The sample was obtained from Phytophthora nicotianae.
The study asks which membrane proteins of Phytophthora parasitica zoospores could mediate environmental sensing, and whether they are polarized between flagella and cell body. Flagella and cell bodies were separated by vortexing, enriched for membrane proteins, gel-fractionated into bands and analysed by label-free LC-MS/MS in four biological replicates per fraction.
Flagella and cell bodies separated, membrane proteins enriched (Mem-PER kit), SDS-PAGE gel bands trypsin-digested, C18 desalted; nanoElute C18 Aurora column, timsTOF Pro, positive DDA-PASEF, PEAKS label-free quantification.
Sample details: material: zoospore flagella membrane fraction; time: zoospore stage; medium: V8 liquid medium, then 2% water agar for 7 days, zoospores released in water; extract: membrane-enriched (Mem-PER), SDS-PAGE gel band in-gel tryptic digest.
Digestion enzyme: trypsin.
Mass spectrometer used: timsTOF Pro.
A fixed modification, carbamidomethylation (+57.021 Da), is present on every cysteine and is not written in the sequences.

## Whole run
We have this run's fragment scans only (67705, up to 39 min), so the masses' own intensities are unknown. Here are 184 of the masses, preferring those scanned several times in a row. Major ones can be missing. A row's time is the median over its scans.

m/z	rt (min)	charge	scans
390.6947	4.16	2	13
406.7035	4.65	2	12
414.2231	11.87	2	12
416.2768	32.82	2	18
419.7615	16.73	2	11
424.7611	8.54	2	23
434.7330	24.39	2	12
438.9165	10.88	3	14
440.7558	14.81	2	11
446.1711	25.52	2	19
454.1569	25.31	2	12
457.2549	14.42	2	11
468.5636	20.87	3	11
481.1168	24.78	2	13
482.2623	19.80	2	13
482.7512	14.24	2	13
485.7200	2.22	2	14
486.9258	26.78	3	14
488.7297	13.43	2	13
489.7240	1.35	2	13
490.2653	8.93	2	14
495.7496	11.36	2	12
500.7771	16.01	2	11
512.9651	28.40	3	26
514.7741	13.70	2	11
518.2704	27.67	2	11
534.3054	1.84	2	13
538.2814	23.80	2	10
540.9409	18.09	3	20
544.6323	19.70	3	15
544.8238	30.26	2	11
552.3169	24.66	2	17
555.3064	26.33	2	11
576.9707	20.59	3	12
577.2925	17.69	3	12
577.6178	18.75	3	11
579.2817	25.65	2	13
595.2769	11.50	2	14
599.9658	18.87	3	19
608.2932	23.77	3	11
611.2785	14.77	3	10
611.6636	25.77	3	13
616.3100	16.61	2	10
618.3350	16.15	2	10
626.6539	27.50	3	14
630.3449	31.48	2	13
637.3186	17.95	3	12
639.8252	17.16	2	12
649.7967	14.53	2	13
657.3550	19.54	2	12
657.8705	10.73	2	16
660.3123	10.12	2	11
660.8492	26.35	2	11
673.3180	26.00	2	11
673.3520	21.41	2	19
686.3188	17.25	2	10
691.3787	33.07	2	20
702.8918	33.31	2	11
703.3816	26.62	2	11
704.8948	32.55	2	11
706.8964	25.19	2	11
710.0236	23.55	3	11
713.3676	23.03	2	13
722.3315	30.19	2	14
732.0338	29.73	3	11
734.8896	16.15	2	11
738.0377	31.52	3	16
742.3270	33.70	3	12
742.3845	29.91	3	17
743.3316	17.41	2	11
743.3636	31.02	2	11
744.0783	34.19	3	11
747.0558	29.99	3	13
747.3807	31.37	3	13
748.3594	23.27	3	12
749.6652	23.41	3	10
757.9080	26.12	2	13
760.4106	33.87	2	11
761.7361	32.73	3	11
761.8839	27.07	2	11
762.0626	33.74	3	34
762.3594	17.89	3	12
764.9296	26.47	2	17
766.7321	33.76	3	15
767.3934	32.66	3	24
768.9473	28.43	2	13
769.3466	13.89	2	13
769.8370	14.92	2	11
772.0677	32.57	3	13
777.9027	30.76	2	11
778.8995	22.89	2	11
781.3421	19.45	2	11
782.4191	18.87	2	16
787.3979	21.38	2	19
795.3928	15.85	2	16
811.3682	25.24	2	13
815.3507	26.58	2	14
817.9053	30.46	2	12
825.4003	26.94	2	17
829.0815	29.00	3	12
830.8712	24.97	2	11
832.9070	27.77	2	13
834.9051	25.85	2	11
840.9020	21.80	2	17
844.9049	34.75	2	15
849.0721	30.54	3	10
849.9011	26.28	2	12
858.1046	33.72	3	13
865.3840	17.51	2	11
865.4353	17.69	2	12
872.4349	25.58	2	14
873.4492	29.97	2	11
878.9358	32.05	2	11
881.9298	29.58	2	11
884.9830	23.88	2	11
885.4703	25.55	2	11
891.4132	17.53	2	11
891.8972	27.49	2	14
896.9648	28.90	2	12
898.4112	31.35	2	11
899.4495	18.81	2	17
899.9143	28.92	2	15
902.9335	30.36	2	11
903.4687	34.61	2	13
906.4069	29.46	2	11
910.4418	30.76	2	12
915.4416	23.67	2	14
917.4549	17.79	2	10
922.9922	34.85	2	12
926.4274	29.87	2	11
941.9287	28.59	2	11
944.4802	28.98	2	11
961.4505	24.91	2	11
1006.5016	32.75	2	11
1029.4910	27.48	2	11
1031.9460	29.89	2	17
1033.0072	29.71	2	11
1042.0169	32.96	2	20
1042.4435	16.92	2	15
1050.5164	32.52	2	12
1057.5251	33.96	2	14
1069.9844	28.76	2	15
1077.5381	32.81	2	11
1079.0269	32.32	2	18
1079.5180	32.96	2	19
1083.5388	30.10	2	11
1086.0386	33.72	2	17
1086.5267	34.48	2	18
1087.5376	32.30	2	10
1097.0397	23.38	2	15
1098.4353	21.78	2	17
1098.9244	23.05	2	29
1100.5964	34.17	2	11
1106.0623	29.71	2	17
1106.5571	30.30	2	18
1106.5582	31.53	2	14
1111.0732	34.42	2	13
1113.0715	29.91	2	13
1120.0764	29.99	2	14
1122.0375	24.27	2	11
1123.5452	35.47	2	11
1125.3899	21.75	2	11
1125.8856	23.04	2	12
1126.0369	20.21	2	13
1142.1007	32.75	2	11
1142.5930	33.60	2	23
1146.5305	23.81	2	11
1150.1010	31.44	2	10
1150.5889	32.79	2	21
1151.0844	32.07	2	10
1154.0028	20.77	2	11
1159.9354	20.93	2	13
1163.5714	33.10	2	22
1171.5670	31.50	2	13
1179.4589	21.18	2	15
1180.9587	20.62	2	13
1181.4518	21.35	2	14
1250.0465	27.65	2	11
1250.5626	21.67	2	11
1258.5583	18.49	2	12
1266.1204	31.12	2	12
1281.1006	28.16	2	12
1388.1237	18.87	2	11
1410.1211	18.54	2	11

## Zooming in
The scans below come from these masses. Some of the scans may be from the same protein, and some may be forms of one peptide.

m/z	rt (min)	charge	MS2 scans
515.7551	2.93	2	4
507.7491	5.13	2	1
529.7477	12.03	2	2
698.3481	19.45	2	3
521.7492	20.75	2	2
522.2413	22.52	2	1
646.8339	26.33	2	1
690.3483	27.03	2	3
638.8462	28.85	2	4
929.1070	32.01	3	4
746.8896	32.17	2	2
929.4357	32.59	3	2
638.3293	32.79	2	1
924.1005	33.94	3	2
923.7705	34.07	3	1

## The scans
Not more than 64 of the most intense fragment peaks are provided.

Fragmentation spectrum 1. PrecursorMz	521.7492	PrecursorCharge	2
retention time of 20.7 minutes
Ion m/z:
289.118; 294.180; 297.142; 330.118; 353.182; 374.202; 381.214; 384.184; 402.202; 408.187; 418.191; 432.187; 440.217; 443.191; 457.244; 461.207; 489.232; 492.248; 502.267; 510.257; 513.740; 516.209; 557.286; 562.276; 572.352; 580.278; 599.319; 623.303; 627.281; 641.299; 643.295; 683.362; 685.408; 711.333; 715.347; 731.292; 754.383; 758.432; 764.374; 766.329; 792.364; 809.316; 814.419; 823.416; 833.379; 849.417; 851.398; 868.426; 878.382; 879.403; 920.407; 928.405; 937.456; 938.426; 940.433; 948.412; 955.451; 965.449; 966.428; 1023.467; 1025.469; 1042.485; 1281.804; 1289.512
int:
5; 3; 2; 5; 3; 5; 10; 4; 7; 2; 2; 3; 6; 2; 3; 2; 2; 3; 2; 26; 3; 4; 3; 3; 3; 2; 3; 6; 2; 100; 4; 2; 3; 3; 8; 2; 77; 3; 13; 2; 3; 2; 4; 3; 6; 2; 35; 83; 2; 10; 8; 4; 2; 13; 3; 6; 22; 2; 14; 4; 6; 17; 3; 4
Assigned peaks: 294.18 y2, 381.21 y3, 510.26 y4, 641.30 y5, 754.38 y6, 868.43 y7, 955.45 y8, 289.12 b3, 402.20 b4, 492.25 y4-H2O, 851.40 y7-NH3, 937.46 y8-H2O, 938.43 y8-NH3, 516.21 b5-NH3, 878.38 b8-H2O, 374.20 a4, 1042.49 precursor, 461.21 int. LMES
Sequence: SSNLMESFK [99%]
Source protein: Cation-transporting P-type ATPase N-terminal domain-containing protein (L916_05273, W2JFA5)

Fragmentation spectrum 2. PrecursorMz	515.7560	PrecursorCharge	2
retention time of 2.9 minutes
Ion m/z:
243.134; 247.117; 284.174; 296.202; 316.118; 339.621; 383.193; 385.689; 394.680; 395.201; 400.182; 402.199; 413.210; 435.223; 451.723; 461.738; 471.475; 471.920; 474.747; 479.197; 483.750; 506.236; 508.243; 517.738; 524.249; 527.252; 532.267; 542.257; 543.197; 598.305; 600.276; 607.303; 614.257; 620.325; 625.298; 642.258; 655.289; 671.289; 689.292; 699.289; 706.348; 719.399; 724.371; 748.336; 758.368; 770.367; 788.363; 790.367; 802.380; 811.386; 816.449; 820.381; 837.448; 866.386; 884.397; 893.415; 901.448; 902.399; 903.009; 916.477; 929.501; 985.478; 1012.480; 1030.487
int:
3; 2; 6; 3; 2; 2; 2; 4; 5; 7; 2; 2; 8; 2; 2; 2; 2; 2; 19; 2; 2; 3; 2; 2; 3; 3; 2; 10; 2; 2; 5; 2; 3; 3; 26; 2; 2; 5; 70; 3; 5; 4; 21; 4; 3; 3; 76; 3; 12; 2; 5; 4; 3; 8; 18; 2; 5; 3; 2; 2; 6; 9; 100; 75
Assigned peaks: 284.17 y2, 413.21 y3, 542.26 y4, 689.29 y5, 788.36 y6, 394.68 y6 2+, 901.45 y7, 243.13 b2, 884.40 b7, 395.20 y3-H2O, 524.25 y4-H2O, 625.30 y5-CH4SO, 671.29 y5-H2O, 837.45 y7-CH4SO, 600.28 b5-H2O, 820.38 b7-CH4SO, 866.39 b7-H2O, 483.75 precursor-CH4SO 2+, 1030.49 precursor
Sequence: ELVM[+15.9949]EEHK [90%]
Source protein: Cation-transporting P-type ATPase N-terminal domain-containing protein (L916_05273, W2JFA5)

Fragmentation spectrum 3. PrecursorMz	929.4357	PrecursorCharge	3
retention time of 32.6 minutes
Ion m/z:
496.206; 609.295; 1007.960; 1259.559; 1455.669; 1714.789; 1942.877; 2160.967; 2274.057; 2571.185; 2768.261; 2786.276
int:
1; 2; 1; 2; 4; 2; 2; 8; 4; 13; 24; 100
Assigned peaks: 1259.56 y11, 1455.67 y13, 1942.88 y18, 2160.97 y20, 2274.06 y21, 2571.19 y24, 496.21 b5-NH3, 609.30 b6-NH3, 2786.28 precursor
Sequence: QSPAEIFADLGSDPVN[+0.9840]GM[+15.9949]TQHDVQGR [35%]; or QSPAEIFADLGSDPVNGM[+15.9949]TQHDVQ[+0.9840]GR [5%]; or QSPAEIFADLGSDPVNGM[+15.9949]TQ[+0.9840]HDVQGR [5%]; or none of these [55%]
Too few site-determining ions to place the modification firmly.
Source protein: Cation-transporting P-type ATPase N-terminal domain-containing protein (L916_05273, W2JFA5), if the peptide is right

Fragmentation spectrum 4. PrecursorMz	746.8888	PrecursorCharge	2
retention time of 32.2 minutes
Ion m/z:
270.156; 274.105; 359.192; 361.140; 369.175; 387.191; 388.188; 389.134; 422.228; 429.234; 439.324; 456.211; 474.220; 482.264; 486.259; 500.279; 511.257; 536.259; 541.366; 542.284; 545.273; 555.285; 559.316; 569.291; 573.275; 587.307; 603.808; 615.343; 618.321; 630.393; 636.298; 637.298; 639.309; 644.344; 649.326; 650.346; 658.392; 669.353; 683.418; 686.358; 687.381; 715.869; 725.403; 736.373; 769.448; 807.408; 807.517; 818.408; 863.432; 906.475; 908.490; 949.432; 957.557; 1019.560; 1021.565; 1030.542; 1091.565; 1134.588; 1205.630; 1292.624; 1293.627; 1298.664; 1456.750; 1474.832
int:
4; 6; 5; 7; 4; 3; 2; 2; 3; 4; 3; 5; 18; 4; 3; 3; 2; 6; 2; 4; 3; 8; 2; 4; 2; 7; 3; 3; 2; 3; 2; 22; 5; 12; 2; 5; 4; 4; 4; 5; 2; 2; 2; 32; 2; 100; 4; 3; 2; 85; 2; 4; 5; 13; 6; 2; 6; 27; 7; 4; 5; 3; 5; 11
Assigned peaks: 536.26 y4, 637.30 y5, 736.37 y6, 807.41 y7, 906.48 y8, 1019.56 y9, 1134.59 y10, 1205.63 y11, 359.19 b4, 474.22 b5, 587.31 b6, 456.21 b5-H2O, 569.29 b6-H2O, 274.11 int. SAD, 361.14 int. SSAD, 387.19 int. SADI
Sequence: LSSADIVAVTTEMR [99%]
Source protein: Cation-transporting P-type ATPase N-terminal domain-containing protein (L916_05273, W2JFA5)

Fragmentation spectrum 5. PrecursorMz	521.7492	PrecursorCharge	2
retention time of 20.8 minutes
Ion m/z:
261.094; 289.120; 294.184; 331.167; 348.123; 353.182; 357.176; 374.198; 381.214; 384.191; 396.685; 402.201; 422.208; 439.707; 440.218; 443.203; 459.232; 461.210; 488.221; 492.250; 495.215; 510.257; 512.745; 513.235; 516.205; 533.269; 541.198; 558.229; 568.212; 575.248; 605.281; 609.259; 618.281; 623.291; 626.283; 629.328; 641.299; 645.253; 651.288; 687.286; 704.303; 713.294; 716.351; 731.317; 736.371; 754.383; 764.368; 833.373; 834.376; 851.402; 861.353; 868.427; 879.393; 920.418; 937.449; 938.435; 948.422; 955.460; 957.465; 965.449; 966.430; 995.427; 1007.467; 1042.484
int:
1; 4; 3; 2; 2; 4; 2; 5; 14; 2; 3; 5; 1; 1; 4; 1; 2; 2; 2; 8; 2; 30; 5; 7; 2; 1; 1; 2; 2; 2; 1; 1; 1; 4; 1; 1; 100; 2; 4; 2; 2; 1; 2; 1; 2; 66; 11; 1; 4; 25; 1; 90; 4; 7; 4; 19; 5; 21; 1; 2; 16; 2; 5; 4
The same precursor as scan 1 and at about the same time. Shared peaks include scan 1's b4, y2, y3, y4, y5, y6, y7 and y8.
Assigned peaks: 294.18 y2, 381.21 y3, 510.26 y4, 641.30 y5, 754.38 y6, 868.43 y7, 955.46 y8, 289.12 b3, 402.20 b4, 492.25 y4-H2O, 623.29 y5-H2O, 736.37 y6-H2O, 851.40 y7-NH3, 937.45 y8-H2O, 938.44 y8-NH3, 384.19 b4-H2O, 645.25 b6-NH3, 512.75 precursor-H2O 2+, 513.24 precursor-NH3 2+, 261.09 int. ME, 348.12 int. MES, 461.21 int. LMES, 488.22 int. NLME
Sequence: SSNLMESFK [99%]
Source protein: Cation-transporting P-type ATPase N-terminal domain-containing protein (L916_05273, W2JFA5)

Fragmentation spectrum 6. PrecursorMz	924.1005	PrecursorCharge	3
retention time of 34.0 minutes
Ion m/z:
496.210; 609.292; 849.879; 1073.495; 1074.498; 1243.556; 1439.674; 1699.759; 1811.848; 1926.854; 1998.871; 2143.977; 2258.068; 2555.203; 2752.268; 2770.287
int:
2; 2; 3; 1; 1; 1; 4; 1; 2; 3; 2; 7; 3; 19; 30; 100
Assigned peaks: 1243.56 y11, 1439.67 y13, 849.88 y16 2+, 1811.85 y17, 1926.85 y18, 2258.07 y21, 2555.20 y24, 1699.76 b17, 496.21 b5-NH3, 609.29 b6-NH3, 2770.29 precursor
Sequence: QSPAEIFADLGSDPVN[+0.9840]GMTQHDVQGR [50%]; or QSPAEIFADLGSDPVNGMTQHDVQ[+0.9840]GR [15%]; or QSPAEIFADLGSDPVNGMTQ[+0.9840]HDVQGR [10%]; or none of these [25%]
Too few site-determining ions to place the modification firmly.
Source protein: Cation-transporting P-type ATPase N-terminal domain-containing protein (L916_05273, W2JFA5), if the peptide is right

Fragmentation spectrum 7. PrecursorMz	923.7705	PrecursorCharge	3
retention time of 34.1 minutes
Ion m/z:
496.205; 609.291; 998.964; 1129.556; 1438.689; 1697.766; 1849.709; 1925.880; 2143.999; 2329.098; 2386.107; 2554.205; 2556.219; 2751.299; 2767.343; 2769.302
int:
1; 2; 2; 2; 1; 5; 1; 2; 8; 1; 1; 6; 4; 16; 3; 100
Assigned peaks: 1438.69 y13, 1697.77 y16, 1925.88 y18, 998.96 y19 2+, 2144.00 y20, 2386.11 y22, 2554.21 y24, 1129.56 b11, 496.21 b5-NH3, 609.29 b6-NH3, 2769.30 precursor
Sequence: QSPAEIFADLGSDPVNGMTQHDVQGR [90%]
Source protein: Cation-transporting P-type ATPase N-terminal domain-containing protein (L916_05273, W2JFA5)

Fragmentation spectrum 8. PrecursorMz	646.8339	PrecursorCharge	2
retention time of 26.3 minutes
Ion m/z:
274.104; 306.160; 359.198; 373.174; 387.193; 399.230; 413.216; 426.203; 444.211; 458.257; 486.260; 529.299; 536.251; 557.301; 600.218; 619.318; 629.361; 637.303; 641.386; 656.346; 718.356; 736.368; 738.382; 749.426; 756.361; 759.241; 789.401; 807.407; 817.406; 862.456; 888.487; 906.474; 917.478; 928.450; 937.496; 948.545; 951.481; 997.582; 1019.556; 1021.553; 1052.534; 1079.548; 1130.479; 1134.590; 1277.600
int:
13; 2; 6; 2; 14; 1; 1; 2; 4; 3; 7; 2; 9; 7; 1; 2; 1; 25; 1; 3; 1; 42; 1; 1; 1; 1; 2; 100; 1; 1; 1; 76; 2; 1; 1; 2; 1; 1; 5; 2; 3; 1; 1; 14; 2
Compared with scan 4, the neutral mass is about 200.11 Da lighter. Recurring here: that scan's y4, y5, y6, y7, y8, y9 and y10. Moved by the same mass: that scan's b5 to 274.10 (b3 here), b6 to 387.19 (b4 here).
Assigned peaks: 306.16 y2, 536.25 y4, 637.30 y5, 736.37 y6, 807.41 y7, 906.47 y8, 1019.56 y9, 1134.59 y10, 274.10 b3, 387.19 b4, 486.26 b5, 557.30 b6, 718.36 y6-H2O, 789.40 y7-H2O, 529.30 a6
Sequence: SADIVAVTTEMR [99%]
Source protein: Cation-transporting P-type ATPase N-terminal domain-containing protein (L916_05273, W2JFA5)

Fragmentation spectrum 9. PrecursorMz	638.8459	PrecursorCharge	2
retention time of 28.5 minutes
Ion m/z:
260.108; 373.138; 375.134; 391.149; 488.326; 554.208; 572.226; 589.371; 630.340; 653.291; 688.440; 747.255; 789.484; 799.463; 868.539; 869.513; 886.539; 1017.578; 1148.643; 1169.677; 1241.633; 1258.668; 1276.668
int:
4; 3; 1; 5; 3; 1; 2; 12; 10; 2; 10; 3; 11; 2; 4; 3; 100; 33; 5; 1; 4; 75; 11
Assigned peaks: 488.33 y4, 589.37 y5, 688.44 y6, 789.48 y7, 886.54 y8, 1017.58 y9, 260.11 b2, 391.15 b3, 868.54 y8-H2O, 869.51 y8-NH3, 373.14 b3-H2O, 572.23 b5-NH3
Sequence: QMMPTVTTVIR [99%]
Source protein: Cation-transporting P-type ATPase N-terminal domain-containing protein (L916_05273, W2JFA5)

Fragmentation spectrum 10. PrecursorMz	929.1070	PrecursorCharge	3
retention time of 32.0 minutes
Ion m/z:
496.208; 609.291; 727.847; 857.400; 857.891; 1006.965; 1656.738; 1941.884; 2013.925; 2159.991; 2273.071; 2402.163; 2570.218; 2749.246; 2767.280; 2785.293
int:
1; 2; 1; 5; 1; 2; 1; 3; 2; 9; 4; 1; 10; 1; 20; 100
Against scan 7, the neutral mass is about 16.01 Da heavier. Moved by the same mass, divided by the ion's charge: scan 7's y18 to 1941.88, y19 2+ to 1006.97, y20 to 2159.99, y24 to 2570.22.
Assigned peaks: 727.85 y13 2+, 1656.74 y15, 857.40 y16 2+, 1941.88 y18, 1006.97 y19 2+, 2159.99 y20, 2273.07 y21, 2570.22 y24, 496.21 b5-NH3, 609.29 b6-NH3, 2785.29 precursor
Sequence: QSPAEIFADLGSDPVNGM[+15.9949]TQHDVQGR [90%]
Source protein: Cation-transporting P-type ATPase N-terminal domain-containing protein (L916_05273, W2JFA5)

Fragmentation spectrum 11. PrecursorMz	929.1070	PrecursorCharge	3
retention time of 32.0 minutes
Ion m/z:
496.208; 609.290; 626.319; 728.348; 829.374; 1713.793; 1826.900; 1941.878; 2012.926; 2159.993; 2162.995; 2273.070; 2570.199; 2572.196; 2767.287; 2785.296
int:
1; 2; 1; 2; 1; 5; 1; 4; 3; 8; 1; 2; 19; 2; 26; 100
Same precursor as scan 10 and at about the same time. The peaks in common include that scan's y18, y20, y21 and y24.
Assigned peaks: 1713.79 y16, 1941.88 y18, 2012.93 y19, 2159.99 y20, 2273.07 y21, 2570.20 y24, 626.32 b6, 496.21 b5-NH3, 609.29 b6-NH3, 2785.30 precursor
Sequence: QSPAEIFADLGSDPVNGM[+15.9949]TQHDVQGR [60%]; or none of these [40%]
Source protein: Cation-transporting P-type ATPase N-terminal domain-containing protein (L916_05273, W2JFA5), if the peptide is right

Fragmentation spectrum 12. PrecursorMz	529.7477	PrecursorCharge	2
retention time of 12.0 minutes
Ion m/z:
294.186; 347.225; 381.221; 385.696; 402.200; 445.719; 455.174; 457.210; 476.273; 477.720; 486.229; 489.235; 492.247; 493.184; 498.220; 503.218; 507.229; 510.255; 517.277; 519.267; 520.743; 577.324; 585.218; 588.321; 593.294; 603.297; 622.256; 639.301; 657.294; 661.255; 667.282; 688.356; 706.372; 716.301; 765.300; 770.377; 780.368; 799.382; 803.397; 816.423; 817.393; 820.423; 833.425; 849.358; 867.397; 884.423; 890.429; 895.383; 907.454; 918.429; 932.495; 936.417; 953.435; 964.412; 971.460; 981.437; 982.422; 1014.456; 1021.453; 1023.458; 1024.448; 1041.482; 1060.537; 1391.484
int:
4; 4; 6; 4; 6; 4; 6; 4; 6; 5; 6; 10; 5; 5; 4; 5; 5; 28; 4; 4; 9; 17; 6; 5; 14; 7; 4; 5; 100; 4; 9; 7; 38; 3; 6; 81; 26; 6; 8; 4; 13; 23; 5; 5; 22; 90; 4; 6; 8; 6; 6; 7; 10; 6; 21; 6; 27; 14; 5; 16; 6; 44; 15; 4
Relative to scan 1, this peptide measures about 16.00 Da heavier. Recurring here: that scan's b4, y2 and y4. Shifted by that mass: scan 1's y5 to 657.29, y6 to 770.38, y7 to 884.42, y8 to 971.46.
Assigned peaks: 294.19 y2, 510.26 y4, 657.29 y5, 770.38 y6, 385.70 y6 2+, 884.42 y7, 971.46 y8, 486.23 y8 2+, 402.20 b4, 765.30 b7, 492.25 y4-H2O, 593.29 y5-CH4SO, 820.42 y7-CH4SO, 867.40 y7-NH3, 907.45 y8-CH4SO, 953.44 y8-H2O, 477.72 y8-NH3 2+, 661.26 b6-NH3, 520.74 precursor-H2O 2+
Sequence: SSNLM[+15.9949]ESFK [99%]
Source protein: Cation-transporting P-type ATPase N-terminal domain-containing protein (L916_05273, W2JFA5)

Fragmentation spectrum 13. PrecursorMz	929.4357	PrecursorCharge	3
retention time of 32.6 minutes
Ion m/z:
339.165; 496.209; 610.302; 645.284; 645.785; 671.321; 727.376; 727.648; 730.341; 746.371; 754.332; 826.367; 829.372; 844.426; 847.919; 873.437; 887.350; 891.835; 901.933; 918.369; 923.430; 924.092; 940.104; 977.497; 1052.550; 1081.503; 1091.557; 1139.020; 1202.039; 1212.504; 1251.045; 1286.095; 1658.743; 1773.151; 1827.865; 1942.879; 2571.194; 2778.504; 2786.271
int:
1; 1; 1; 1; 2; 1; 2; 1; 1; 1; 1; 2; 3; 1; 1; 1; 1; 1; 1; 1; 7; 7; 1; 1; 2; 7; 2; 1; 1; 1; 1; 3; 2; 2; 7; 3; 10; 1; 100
Assigned peaks: 829.37 y15 2+, 1827.87 y17, 1942.88 y18, 1202.04 y22 2+, 2571.19 y24, 1286.10 y24 2+, 844.43 b8, 496.21 b5-NH3, 923.43 precursor-H2O 3+, 2786.27 precursor
Sequence: QSPAEIFADLGSDPVN[+0.9840]GM[+15.9949]TQHDVQGR [40%]; or QSPAEIFADLGSDPVNGM[+15.9949]TQHDVQ[+0.9840]GR [10%]; or QSPAEIFADLGSDPVNGM[+15.9949]TQ[+0.9840]HDVQGR [10%]; or none of these [40%]
Too few site-determining ions to place the modification firmly.
Source protein: Cation-transporting P-type ATPase N-terminal domain-containing protein (L916_05273, W2JFA5), if the peptide is right

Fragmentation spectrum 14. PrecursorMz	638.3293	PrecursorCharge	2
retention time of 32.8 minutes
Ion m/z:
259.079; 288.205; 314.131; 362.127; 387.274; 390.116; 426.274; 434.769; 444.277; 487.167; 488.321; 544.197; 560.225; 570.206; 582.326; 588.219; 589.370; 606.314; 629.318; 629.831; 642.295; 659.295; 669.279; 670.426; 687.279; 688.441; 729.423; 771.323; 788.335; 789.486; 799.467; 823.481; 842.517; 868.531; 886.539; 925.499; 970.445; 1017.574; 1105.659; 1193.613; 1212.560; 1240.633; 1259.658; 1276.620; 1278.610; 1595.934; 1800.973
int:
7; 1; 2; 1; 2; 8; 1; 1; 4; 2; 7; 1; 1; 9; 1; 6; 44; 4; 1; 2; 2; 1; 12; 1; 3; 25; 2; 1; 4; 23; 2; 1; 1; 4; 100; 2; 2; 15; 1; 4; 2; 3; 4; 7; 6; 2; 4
Relative to scan 9, the neutral mass is about 1.03 Da lighter. Recurring here: scan 9's y4, y5, y6, y7, y8 and y9. Shifted by that mass: that scan's b2 to 259.08, b3 to 390.12.
Assigned peaks: 288.21 y2, 387.27 y3, 488.32 y4, 589.37 y5, 688.44 y6, 789.49 y7, 886.54 y8, 1017.57 y9, 259.08 b2, 390.12 b3, 487.17 b4, 588.22 b5, 687.28 b6, 788.34 b7, 670.43 y6-H2O, 868.53 y8-H2O, 434.77 y8-H2O 2+, 570.21 b5-H2O, 669.28 b6-H2O, 970.45 b9-H2O, 362.13 a3, 560.23 a5, 659.30 a6, 629.32 precursor-H2O 2+
Sequence: [-17.0265]-QM[+15.9949]MPTVTTVIR [99%]
Source protein: Cation-transporting P-type ATPase N-terminal domain-containing protein (L916_05273, W2JFA5)

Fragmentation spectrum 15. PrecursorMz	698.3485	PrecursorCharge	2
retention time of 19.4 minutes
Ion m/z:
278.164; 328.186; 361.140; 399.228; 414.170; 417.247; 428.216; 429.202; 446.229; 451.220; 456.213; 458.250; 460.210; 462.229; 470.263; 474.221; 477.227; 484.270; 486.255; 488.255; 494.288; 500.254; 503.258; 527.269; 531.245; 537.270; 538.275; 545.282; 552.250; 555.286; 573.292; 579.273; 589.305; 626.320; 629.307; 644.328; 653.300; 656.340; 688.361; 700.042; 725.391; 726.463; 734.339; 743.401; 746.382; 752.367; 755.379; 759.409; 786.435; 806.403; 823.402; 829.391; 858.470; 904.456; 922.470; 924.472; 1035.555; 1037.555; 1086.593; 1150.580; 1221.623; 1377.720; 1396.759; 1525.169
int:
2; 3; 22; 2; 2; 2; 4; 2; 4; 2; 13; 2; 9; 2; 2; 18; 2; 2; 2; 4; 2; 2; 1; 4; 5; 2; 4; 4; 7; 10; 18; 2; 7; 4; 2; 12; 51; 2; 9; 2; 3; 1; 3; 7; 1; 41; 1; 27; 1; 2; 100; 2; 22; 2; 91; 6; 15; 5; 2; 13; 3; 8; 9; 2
Assigned peaks: 552.25 y4, 653.30 y5, 752.37 y6, 823.40 y7, 922.47 y8, 1035.56 y9, 1150.58 y10, 1221.62 y11, 361.14 b4, 474.22 b5, 573.29 b6, 644.33 b7, 743.40 b8, 759.41 y7-CH4SO, 858.47 y8-CH4SO, 904.46 y8-H2O, 1086.59 y10-CH4SO, 456.21 b5-H2O, 555.29 b6-H2O, 626.32 b7-H2O, 725.39 b8-H2O, 446.23 a5, 399.23 int. ADIV
Sequence: SSADIVAVTTEM[+15.9949]R [99%]
Source protein: Cation-transporting P-type ATPase N-terminal domain-containing protein (L916_05273, W2JFA5)

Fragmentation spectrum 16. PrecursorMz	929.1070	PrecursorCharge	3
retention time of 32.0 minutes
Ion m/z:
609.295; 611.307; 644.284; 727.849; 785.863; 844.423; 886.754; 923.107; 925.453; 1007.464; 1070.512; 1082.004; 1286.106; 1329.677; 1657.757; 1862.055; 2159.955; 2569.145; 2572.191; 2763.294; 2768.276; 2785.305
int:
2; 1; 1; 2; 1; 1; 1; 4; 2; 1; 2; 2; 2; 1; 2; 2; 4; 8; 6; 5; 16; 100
Assigned peaks: 727.85 y13 2+, 2159.96 y20, 844.42 b8, 609.30 b6-NH3, 923.11 precursor-H2O 3+
Sequence: QSPAEIFADLGSDPVNGM[+15.9949]TQHDVQGR [35%]; or none of these [65%]
Source protein: Cation-transporting P-type ATPase N-terminal domain-containing protein (L916_05273, W2JFA5), if the peptide is right

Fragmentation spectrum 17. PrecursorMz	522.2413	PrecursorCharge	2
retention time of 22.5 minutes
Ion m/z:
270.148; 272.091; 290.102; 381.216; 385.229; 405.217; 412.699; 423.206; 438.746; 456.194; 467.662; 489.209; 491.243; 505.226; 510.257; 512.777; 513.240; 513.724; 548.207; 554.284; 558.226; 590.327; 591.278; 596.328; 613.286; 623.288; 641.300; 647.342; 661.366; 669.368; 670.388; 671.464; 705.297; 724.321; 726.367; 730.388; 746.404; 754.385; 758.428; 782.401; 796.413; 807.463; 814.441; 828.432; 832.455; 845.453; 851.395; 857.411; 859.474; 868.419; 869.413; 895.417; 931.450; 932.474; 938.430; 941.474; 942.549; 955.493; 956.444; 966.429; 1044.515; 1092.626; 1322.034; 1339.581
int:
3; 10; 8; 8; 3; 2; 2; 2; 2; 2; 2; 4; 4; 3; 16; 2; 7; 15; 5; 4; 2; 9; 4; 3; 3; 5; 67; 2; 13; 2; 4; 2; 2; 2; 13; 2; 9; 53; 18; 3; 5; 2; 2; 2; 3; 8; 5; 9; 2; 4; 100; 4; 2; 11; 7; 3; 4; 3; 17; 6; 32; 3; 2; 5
Relative to scan 1, this peptide measures about 0.98 Da heavier. Shared peaks include scan 1's y3, y4, y5 and y6. Shifted by that mass: that scan's b3 to 290.10, y7 to 869.41, y8 to 956.44.
Assigned peaks: 381.22 y3, 510.26 y4, 641.30 y5, 754.39 y6, 869.41 y7, 956.44 y8, 290.10 b3, 623.29 y5-H2O, 851.40 y7-H2O, 938.43 y8-H2O, 272.09 b3-H2O, 513.24 precursor-H2O 2+, 513.72 precursor-NH3 2+
Sequence: SSN[+0.9840]LMESFK [99%]
Source protein: Cation-transporting P-type ATPase N-terminal domain-containing protein (L916_05273, W2JFA5)

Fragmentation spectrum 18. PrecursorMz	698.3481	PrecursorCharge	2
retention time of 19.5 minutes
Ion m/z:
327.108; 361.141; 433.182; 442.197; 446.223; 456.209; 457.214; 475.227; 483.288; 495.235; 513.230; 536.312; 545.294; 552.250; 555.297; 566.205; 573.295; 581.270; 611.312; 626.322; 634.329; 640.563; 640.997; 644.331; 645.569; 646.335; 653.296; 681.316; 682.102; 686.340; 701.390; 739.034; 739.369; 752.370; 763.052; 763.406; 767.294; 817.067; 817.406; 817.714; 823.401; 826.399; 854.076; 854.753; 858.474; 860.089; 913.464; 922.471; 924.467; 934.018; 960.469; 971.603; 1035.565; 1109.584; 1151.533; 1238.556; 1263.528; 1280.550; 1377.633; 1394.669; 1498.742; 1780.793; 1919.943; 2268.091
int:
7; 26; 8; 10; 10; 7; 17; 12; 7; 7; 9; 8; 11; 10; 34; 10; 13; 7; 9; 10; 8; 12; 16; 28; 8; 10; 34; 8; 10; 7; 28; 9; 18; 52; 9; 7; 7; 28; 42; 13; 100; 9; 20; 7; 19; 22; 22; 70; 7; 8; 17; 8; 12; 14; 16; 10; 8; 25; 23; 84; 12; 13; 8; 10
Same precursor as scan 15 and at about the same time. The peaks in common include that scan's b6, b7, y4, y5, y6, y7, y8 and y9.
Assigned peaks: 552.25 y4, 653.30 y5, 752.37 y6, 823.40 y7, 922.47 y8, 1035.57 y9, 611.31 y11 2+, 361.14 b4, 573.30 b6, 644.33 b7, 433.18 y3-H2O, 858.47 y8-CH4SO, 456.21 b5-H2O, 626.32 b7-H2O, 545.29 a6
Sequence: SSADIVAVTTEM[+15.9949]R [99%]
Source protein: Cation-transporting P-type ATPase N-terminal domain-containing protein (L916_05273, W2JFA5)

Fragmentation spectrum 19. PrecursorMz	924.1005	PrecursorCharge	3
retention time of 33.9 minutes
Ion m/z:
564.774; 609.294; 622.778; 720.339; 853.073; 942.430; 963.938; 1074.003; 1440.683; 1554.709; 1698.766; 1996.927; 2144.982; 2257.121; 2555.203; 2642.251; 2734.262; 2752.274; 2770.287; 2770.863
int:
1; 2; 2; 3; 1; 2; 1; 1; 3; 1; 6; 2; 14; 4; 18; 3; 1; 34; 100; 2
Relative to scan 7, this peptide measures about 0.99 Da heavier. Moved by the same mass: that scan's y16 to 1698.77, y20 to 2144.98, y24 to 2555.20.
Assigned peaks: 564.77 y10 2+, 720.34 y13 2+, 1554.71 y14, 1698.77 y16, 963.94 y18 2+, 2144.98 y20, 2555.20 y24, 2642.25 y25, 609.29 b6-NH3, 942.43 b9-NH3, 2770.29 precursor
Sequence: QSPAEIFADLGSDPVN[+0.9840]GMTQHDVQGR [75%]; or none of these [25%]
Source protein: Cation-transporting P-type ATPase N-terminal domain-containing protein (L916_05273, W2JFA5), if the peptide is right

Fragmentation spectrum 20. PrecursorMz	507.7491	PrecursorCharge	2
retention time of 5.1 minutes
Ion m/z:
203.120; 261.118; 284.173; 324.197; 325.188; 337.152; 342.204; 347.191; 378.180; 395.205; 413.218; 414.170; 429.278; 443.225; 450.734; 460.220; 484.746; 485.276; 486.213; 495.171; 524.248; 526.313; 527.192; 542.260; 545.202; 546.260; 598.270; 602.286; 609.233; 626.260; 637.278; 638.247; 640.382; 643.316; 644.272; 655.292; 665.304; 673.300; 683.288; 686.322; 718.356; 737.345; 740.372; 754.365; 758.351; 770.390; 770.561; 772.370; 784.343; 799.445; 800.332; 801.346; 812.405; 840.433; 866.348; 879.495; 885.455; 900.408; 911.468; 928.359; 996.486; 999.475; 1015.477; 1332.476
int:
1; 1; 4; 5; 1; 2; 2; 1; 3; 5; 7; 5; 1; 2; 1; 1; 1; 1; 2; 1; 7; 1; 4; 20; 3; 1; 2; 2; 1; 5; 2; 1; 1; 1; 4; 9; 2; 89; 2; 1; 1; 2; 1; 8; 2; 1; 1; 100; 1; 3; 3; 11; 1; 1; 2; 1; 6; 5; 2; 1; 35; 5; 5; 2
Relative to scan 2, this peptide measures about 16.01 Da lighter. Shared peaks include scan 2's y2, y3 and y4.
Assigned peaks: 284.17 y2, 413.22 y3, 542.26 y4, 673.30 y5, 337.15 y5 2+, 772.37 y6, 885.46 y7, 342.20 b3, 602.29 b5, 395.21 y3-H2O, 524.25 y4-H2O, 655.29 y5-H2O, 754.37 y6-H2O, 324.20 b3-H2O, 527.19 int. MEEH
Sequence: ELVMEEHK [99%]
Source protein: Cation-transporting P-type ATPase N-terminal domain-containing protein (L916_05273, W2JFA5)

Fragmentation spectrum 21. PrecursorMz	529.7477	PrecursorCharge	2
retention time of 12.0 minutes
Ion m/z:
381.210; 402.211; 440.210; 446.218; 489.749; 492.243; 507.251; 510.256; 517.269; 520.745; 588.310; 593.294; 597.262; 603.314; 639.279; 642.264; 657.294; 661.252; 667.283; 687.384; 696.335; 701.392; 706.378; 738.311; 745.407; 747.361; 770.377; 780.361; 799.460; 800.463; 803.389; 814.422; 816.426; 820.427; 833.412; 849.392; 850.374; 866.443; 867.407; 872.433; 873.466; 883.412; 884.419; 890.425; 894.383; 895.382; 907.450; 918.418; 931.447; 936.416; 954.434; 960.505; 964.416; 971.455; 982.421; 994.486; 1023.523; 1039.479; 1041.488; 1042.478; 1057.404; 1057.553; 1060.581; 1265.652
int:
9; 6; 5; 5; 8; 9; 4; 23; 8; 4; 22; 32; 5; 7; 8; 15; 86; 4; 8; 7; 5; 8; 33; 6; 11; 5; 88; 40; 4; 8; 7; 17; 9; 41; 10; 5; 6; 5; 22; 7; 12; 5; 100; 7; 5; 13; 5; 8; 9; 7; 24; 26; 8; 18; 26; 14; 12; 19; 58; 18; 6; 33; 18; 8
Same precursor as scan 12 and at about the same time. Shared peaks include scan 12's y4, y5, y6, y7 and y8.
Assigned peaks: 381.21 y3, 510.26 y4, 657.29 y5, 770.38 y6, 884.42 y7, 971.46 y8, 492.24 y4-H2O, 593.29 y5-CH4SO, 639.28 y5-H2O, 706.38 y6-CH4SO, 820.43 y7-CH4SO, 907.45 y8-CH4SO, 954.43 y8-NH3, 661.25 b6-NH3, 520.75 precursor-H2O 2+
Sequence: SSNLM[+15.9949]ESFK [99%]
Source protein: Cation-transporting P-type ATPase N-terminal domain-containing protein (L916_05273, W2JFA5)

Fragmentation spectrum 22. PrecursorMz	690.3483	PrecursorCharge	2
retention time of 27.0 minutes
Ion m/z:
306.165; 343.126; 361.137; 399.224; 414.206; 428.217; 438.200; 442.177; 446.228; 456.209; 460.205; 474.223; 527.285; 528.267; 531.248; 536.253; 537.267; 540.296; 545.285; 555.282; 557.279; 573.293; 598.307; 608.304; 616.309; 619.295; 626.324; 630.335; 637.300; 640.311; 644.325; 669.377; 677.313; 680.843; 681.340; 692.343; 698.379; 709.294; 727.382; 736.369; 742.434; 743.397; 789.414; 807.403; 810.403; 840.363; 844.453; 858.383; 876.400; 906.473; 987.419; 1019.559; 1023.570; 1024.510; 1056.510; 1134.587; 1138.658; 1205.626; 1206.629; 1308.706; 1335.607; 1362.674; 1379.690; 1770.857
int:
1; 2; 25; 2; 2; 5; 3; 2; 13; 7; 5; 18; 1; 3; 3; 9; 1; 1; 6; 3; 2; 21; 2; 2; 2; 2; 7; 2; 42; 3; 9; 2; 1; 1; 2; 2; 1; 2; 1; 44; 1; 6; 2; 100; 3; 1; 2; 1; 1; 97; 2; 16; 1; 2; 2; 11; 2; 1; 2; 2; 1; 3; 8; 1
Against scan 18, the neutral mass is about 16.00 Da lighter. The peaks in common include that scan's b4, b6 and b7. Moved by the same mass: that scan's y4 to 536.25, y5 to 637.30, y6 to 736.37, y7 to 807.40, y8 to 906.47.
Assigned peaks: 306.17 y2, 536.25 y4, 637.30 y5, 736.37 y6, 807.40 y7, 906.47 y8, 1019.56 y9, 1134.59 y10, 1205.63 y11, 361.14 b4, 474.22 b5, 573.29 b6, 644.33 b7, 743.40 b8, 844.45 b9, 619.30 y5-H2O, 343.13 b4-H2O, 456.21 b5-H2O, 555.28 b6-H2O, 626.32 b7-H2O, 446.23 a5, 681.34 precursor-H2O 2+, 1379.69 precursor, 399.22 int. ADIV, 1206.63 y11 isotope
Sequence: SSADIVAVTTEMR [99%]
Source protein: Cation-transporting P-type ATPase N-terminal domain-containing protein (L916_05273, W2JFA5)

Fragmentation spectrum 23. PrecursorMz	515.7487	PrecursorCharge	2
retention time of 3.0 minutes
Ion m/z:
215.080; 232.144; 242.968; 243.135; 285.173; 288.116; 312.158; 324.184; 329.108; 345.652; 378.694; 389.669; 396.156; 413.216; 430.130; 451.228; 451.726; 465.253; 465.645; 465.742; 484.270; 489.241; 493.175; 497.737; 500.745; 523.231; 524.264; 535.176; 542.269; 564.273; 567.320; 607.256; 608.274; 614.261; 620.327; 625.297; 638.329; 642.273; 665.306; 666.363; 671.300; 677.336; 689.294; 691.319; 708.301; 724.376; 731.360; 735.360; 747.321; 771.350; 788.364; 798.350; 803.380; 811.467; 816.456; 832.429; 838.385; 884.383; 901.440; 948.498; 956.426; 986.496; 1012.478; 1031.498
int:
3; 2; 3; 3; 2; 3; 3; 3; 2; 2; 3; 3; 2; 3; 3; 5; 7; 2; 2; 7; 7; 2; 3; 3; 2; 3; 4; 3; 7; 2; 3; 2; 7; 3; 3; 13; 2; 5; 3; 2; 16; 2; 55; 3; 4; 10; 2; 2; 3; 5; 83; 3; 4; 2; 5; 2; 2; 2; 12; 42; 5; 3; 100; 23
Same precursor as scan 2 and at about the same time. Shared peaks include scan 2's b2, b7, y3, y5, y6 and y7.
Assigned peaks: 413.22 y3, 689.29 y5, 788.36 y6, 901.44 y7, 451.23 y7 2+, 243.14 b2, 489.24 b4, 747.32 b6, 884.38 b7, 625.30 y5-CH4SO, 396.16 int. EEH
Sequence: ELVM[+15.9949]EEHK [99%]
Source protein: Cation-transporting P-type ATPase N-terminal domain-containing protein (L916_05273, W2JFA5)

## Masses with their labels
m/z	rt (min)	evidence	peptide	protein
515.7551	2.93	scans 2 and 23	ELVM[+15.9949]EEHK	Cation-transporting P-type ATPase N-terminal domain-containing protein (W2JFA5)
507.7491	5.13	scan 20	ELVMEEHK	Cation-transporting P-type ATPase N-terminal domain-containing protein (W2JFA5)
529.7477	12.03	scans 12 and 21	SSNLM[+15.9949]ESFK	Cation-transporting P-type ATPase N-terminal domain-containing protein (W2JFA5)
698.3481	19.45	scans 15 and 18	SSADIVAVTTEM[+15.9949]R	Cation-transporting P-type ATPase N-terminal domain-containing protein (W2JFA5)
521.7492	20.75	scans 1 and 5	SSNLMESFK	Cation-transporting P-type ATPase N-terminal domain-containing protein (W2JFA5)
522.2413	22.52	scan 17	SSN[+0.9840]LMESFK	Cation-transporting P-type ATPase N-terminal domain-containing protein (W2JFA5)
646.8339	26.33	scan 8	SADIVAVTTEMR	Cation-transporting P-type ATPase N-terminal domain-containing protein (W2JFA5)
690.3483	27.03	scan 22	SSADIVAVTTEMR	Cation-transporting P-type ATPase N-terminal domain-containing protein (W2JFA5)
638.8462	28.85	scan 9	QMMPTVTTVIR	Cation-transporting P-type ATPase N-terminal domain-containing protein (W2JFA5)
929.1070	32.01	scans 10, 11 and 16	QSPAEIFADLGSDPVNGM[+15.9949]TQHDVQGR	Cation-transporting P-type ATPase N-terminal domain-containing protein (W2JFA5)
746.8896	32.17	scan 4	LSSADIVAVTTEMR	Cation-transporting P-type ATPase N-terminal domain-containing protein (W2JFA5)
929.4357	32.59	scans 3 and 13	QSPAEIFADLGSDPVN[+0.9840]GM[+15.9949]TQHDVQGR (only a guess)	Cation-transporting P-type ATPase N-terminal domain-containing protein (W2JFA5), if the peptide is right
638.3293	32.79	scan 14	[-17.0265]-QM[+15.9949]MPTVTTVIR	Cation-transporting P-type ATPase N-terminal domain-containing protein (W2JFA5)
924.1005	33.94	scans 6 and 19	QSPAEIFADLGSDPVN[+0.9840]GMTQHDVQGR (uncertain)	Cation-transporting P-type ATPase N-terminal domain-containing protein (W2JFA5), if the peptide is right
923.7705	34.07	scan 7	QSPAEIFADLGSDPVNGMTQHDVQGR	Cation-transporting P-type ATPase N-terminal domain-containing protein (W2JFA5)

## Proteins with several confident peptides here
- Scans 1, 2, 4, 5, 7, 8, 9, 10, 12, 14, 15, 17, 18, 20, 21, 22 and 23: 7 peptides of Cation-transporting P-type ATPase N-terminal domain-containing protein (L916_05273, W2JFA5). These scans cover residues 13-26, 49-82 and 159-178 of its 1343 residues. Scans 3, 6, 11, 13, 16 and 19 may belong here too.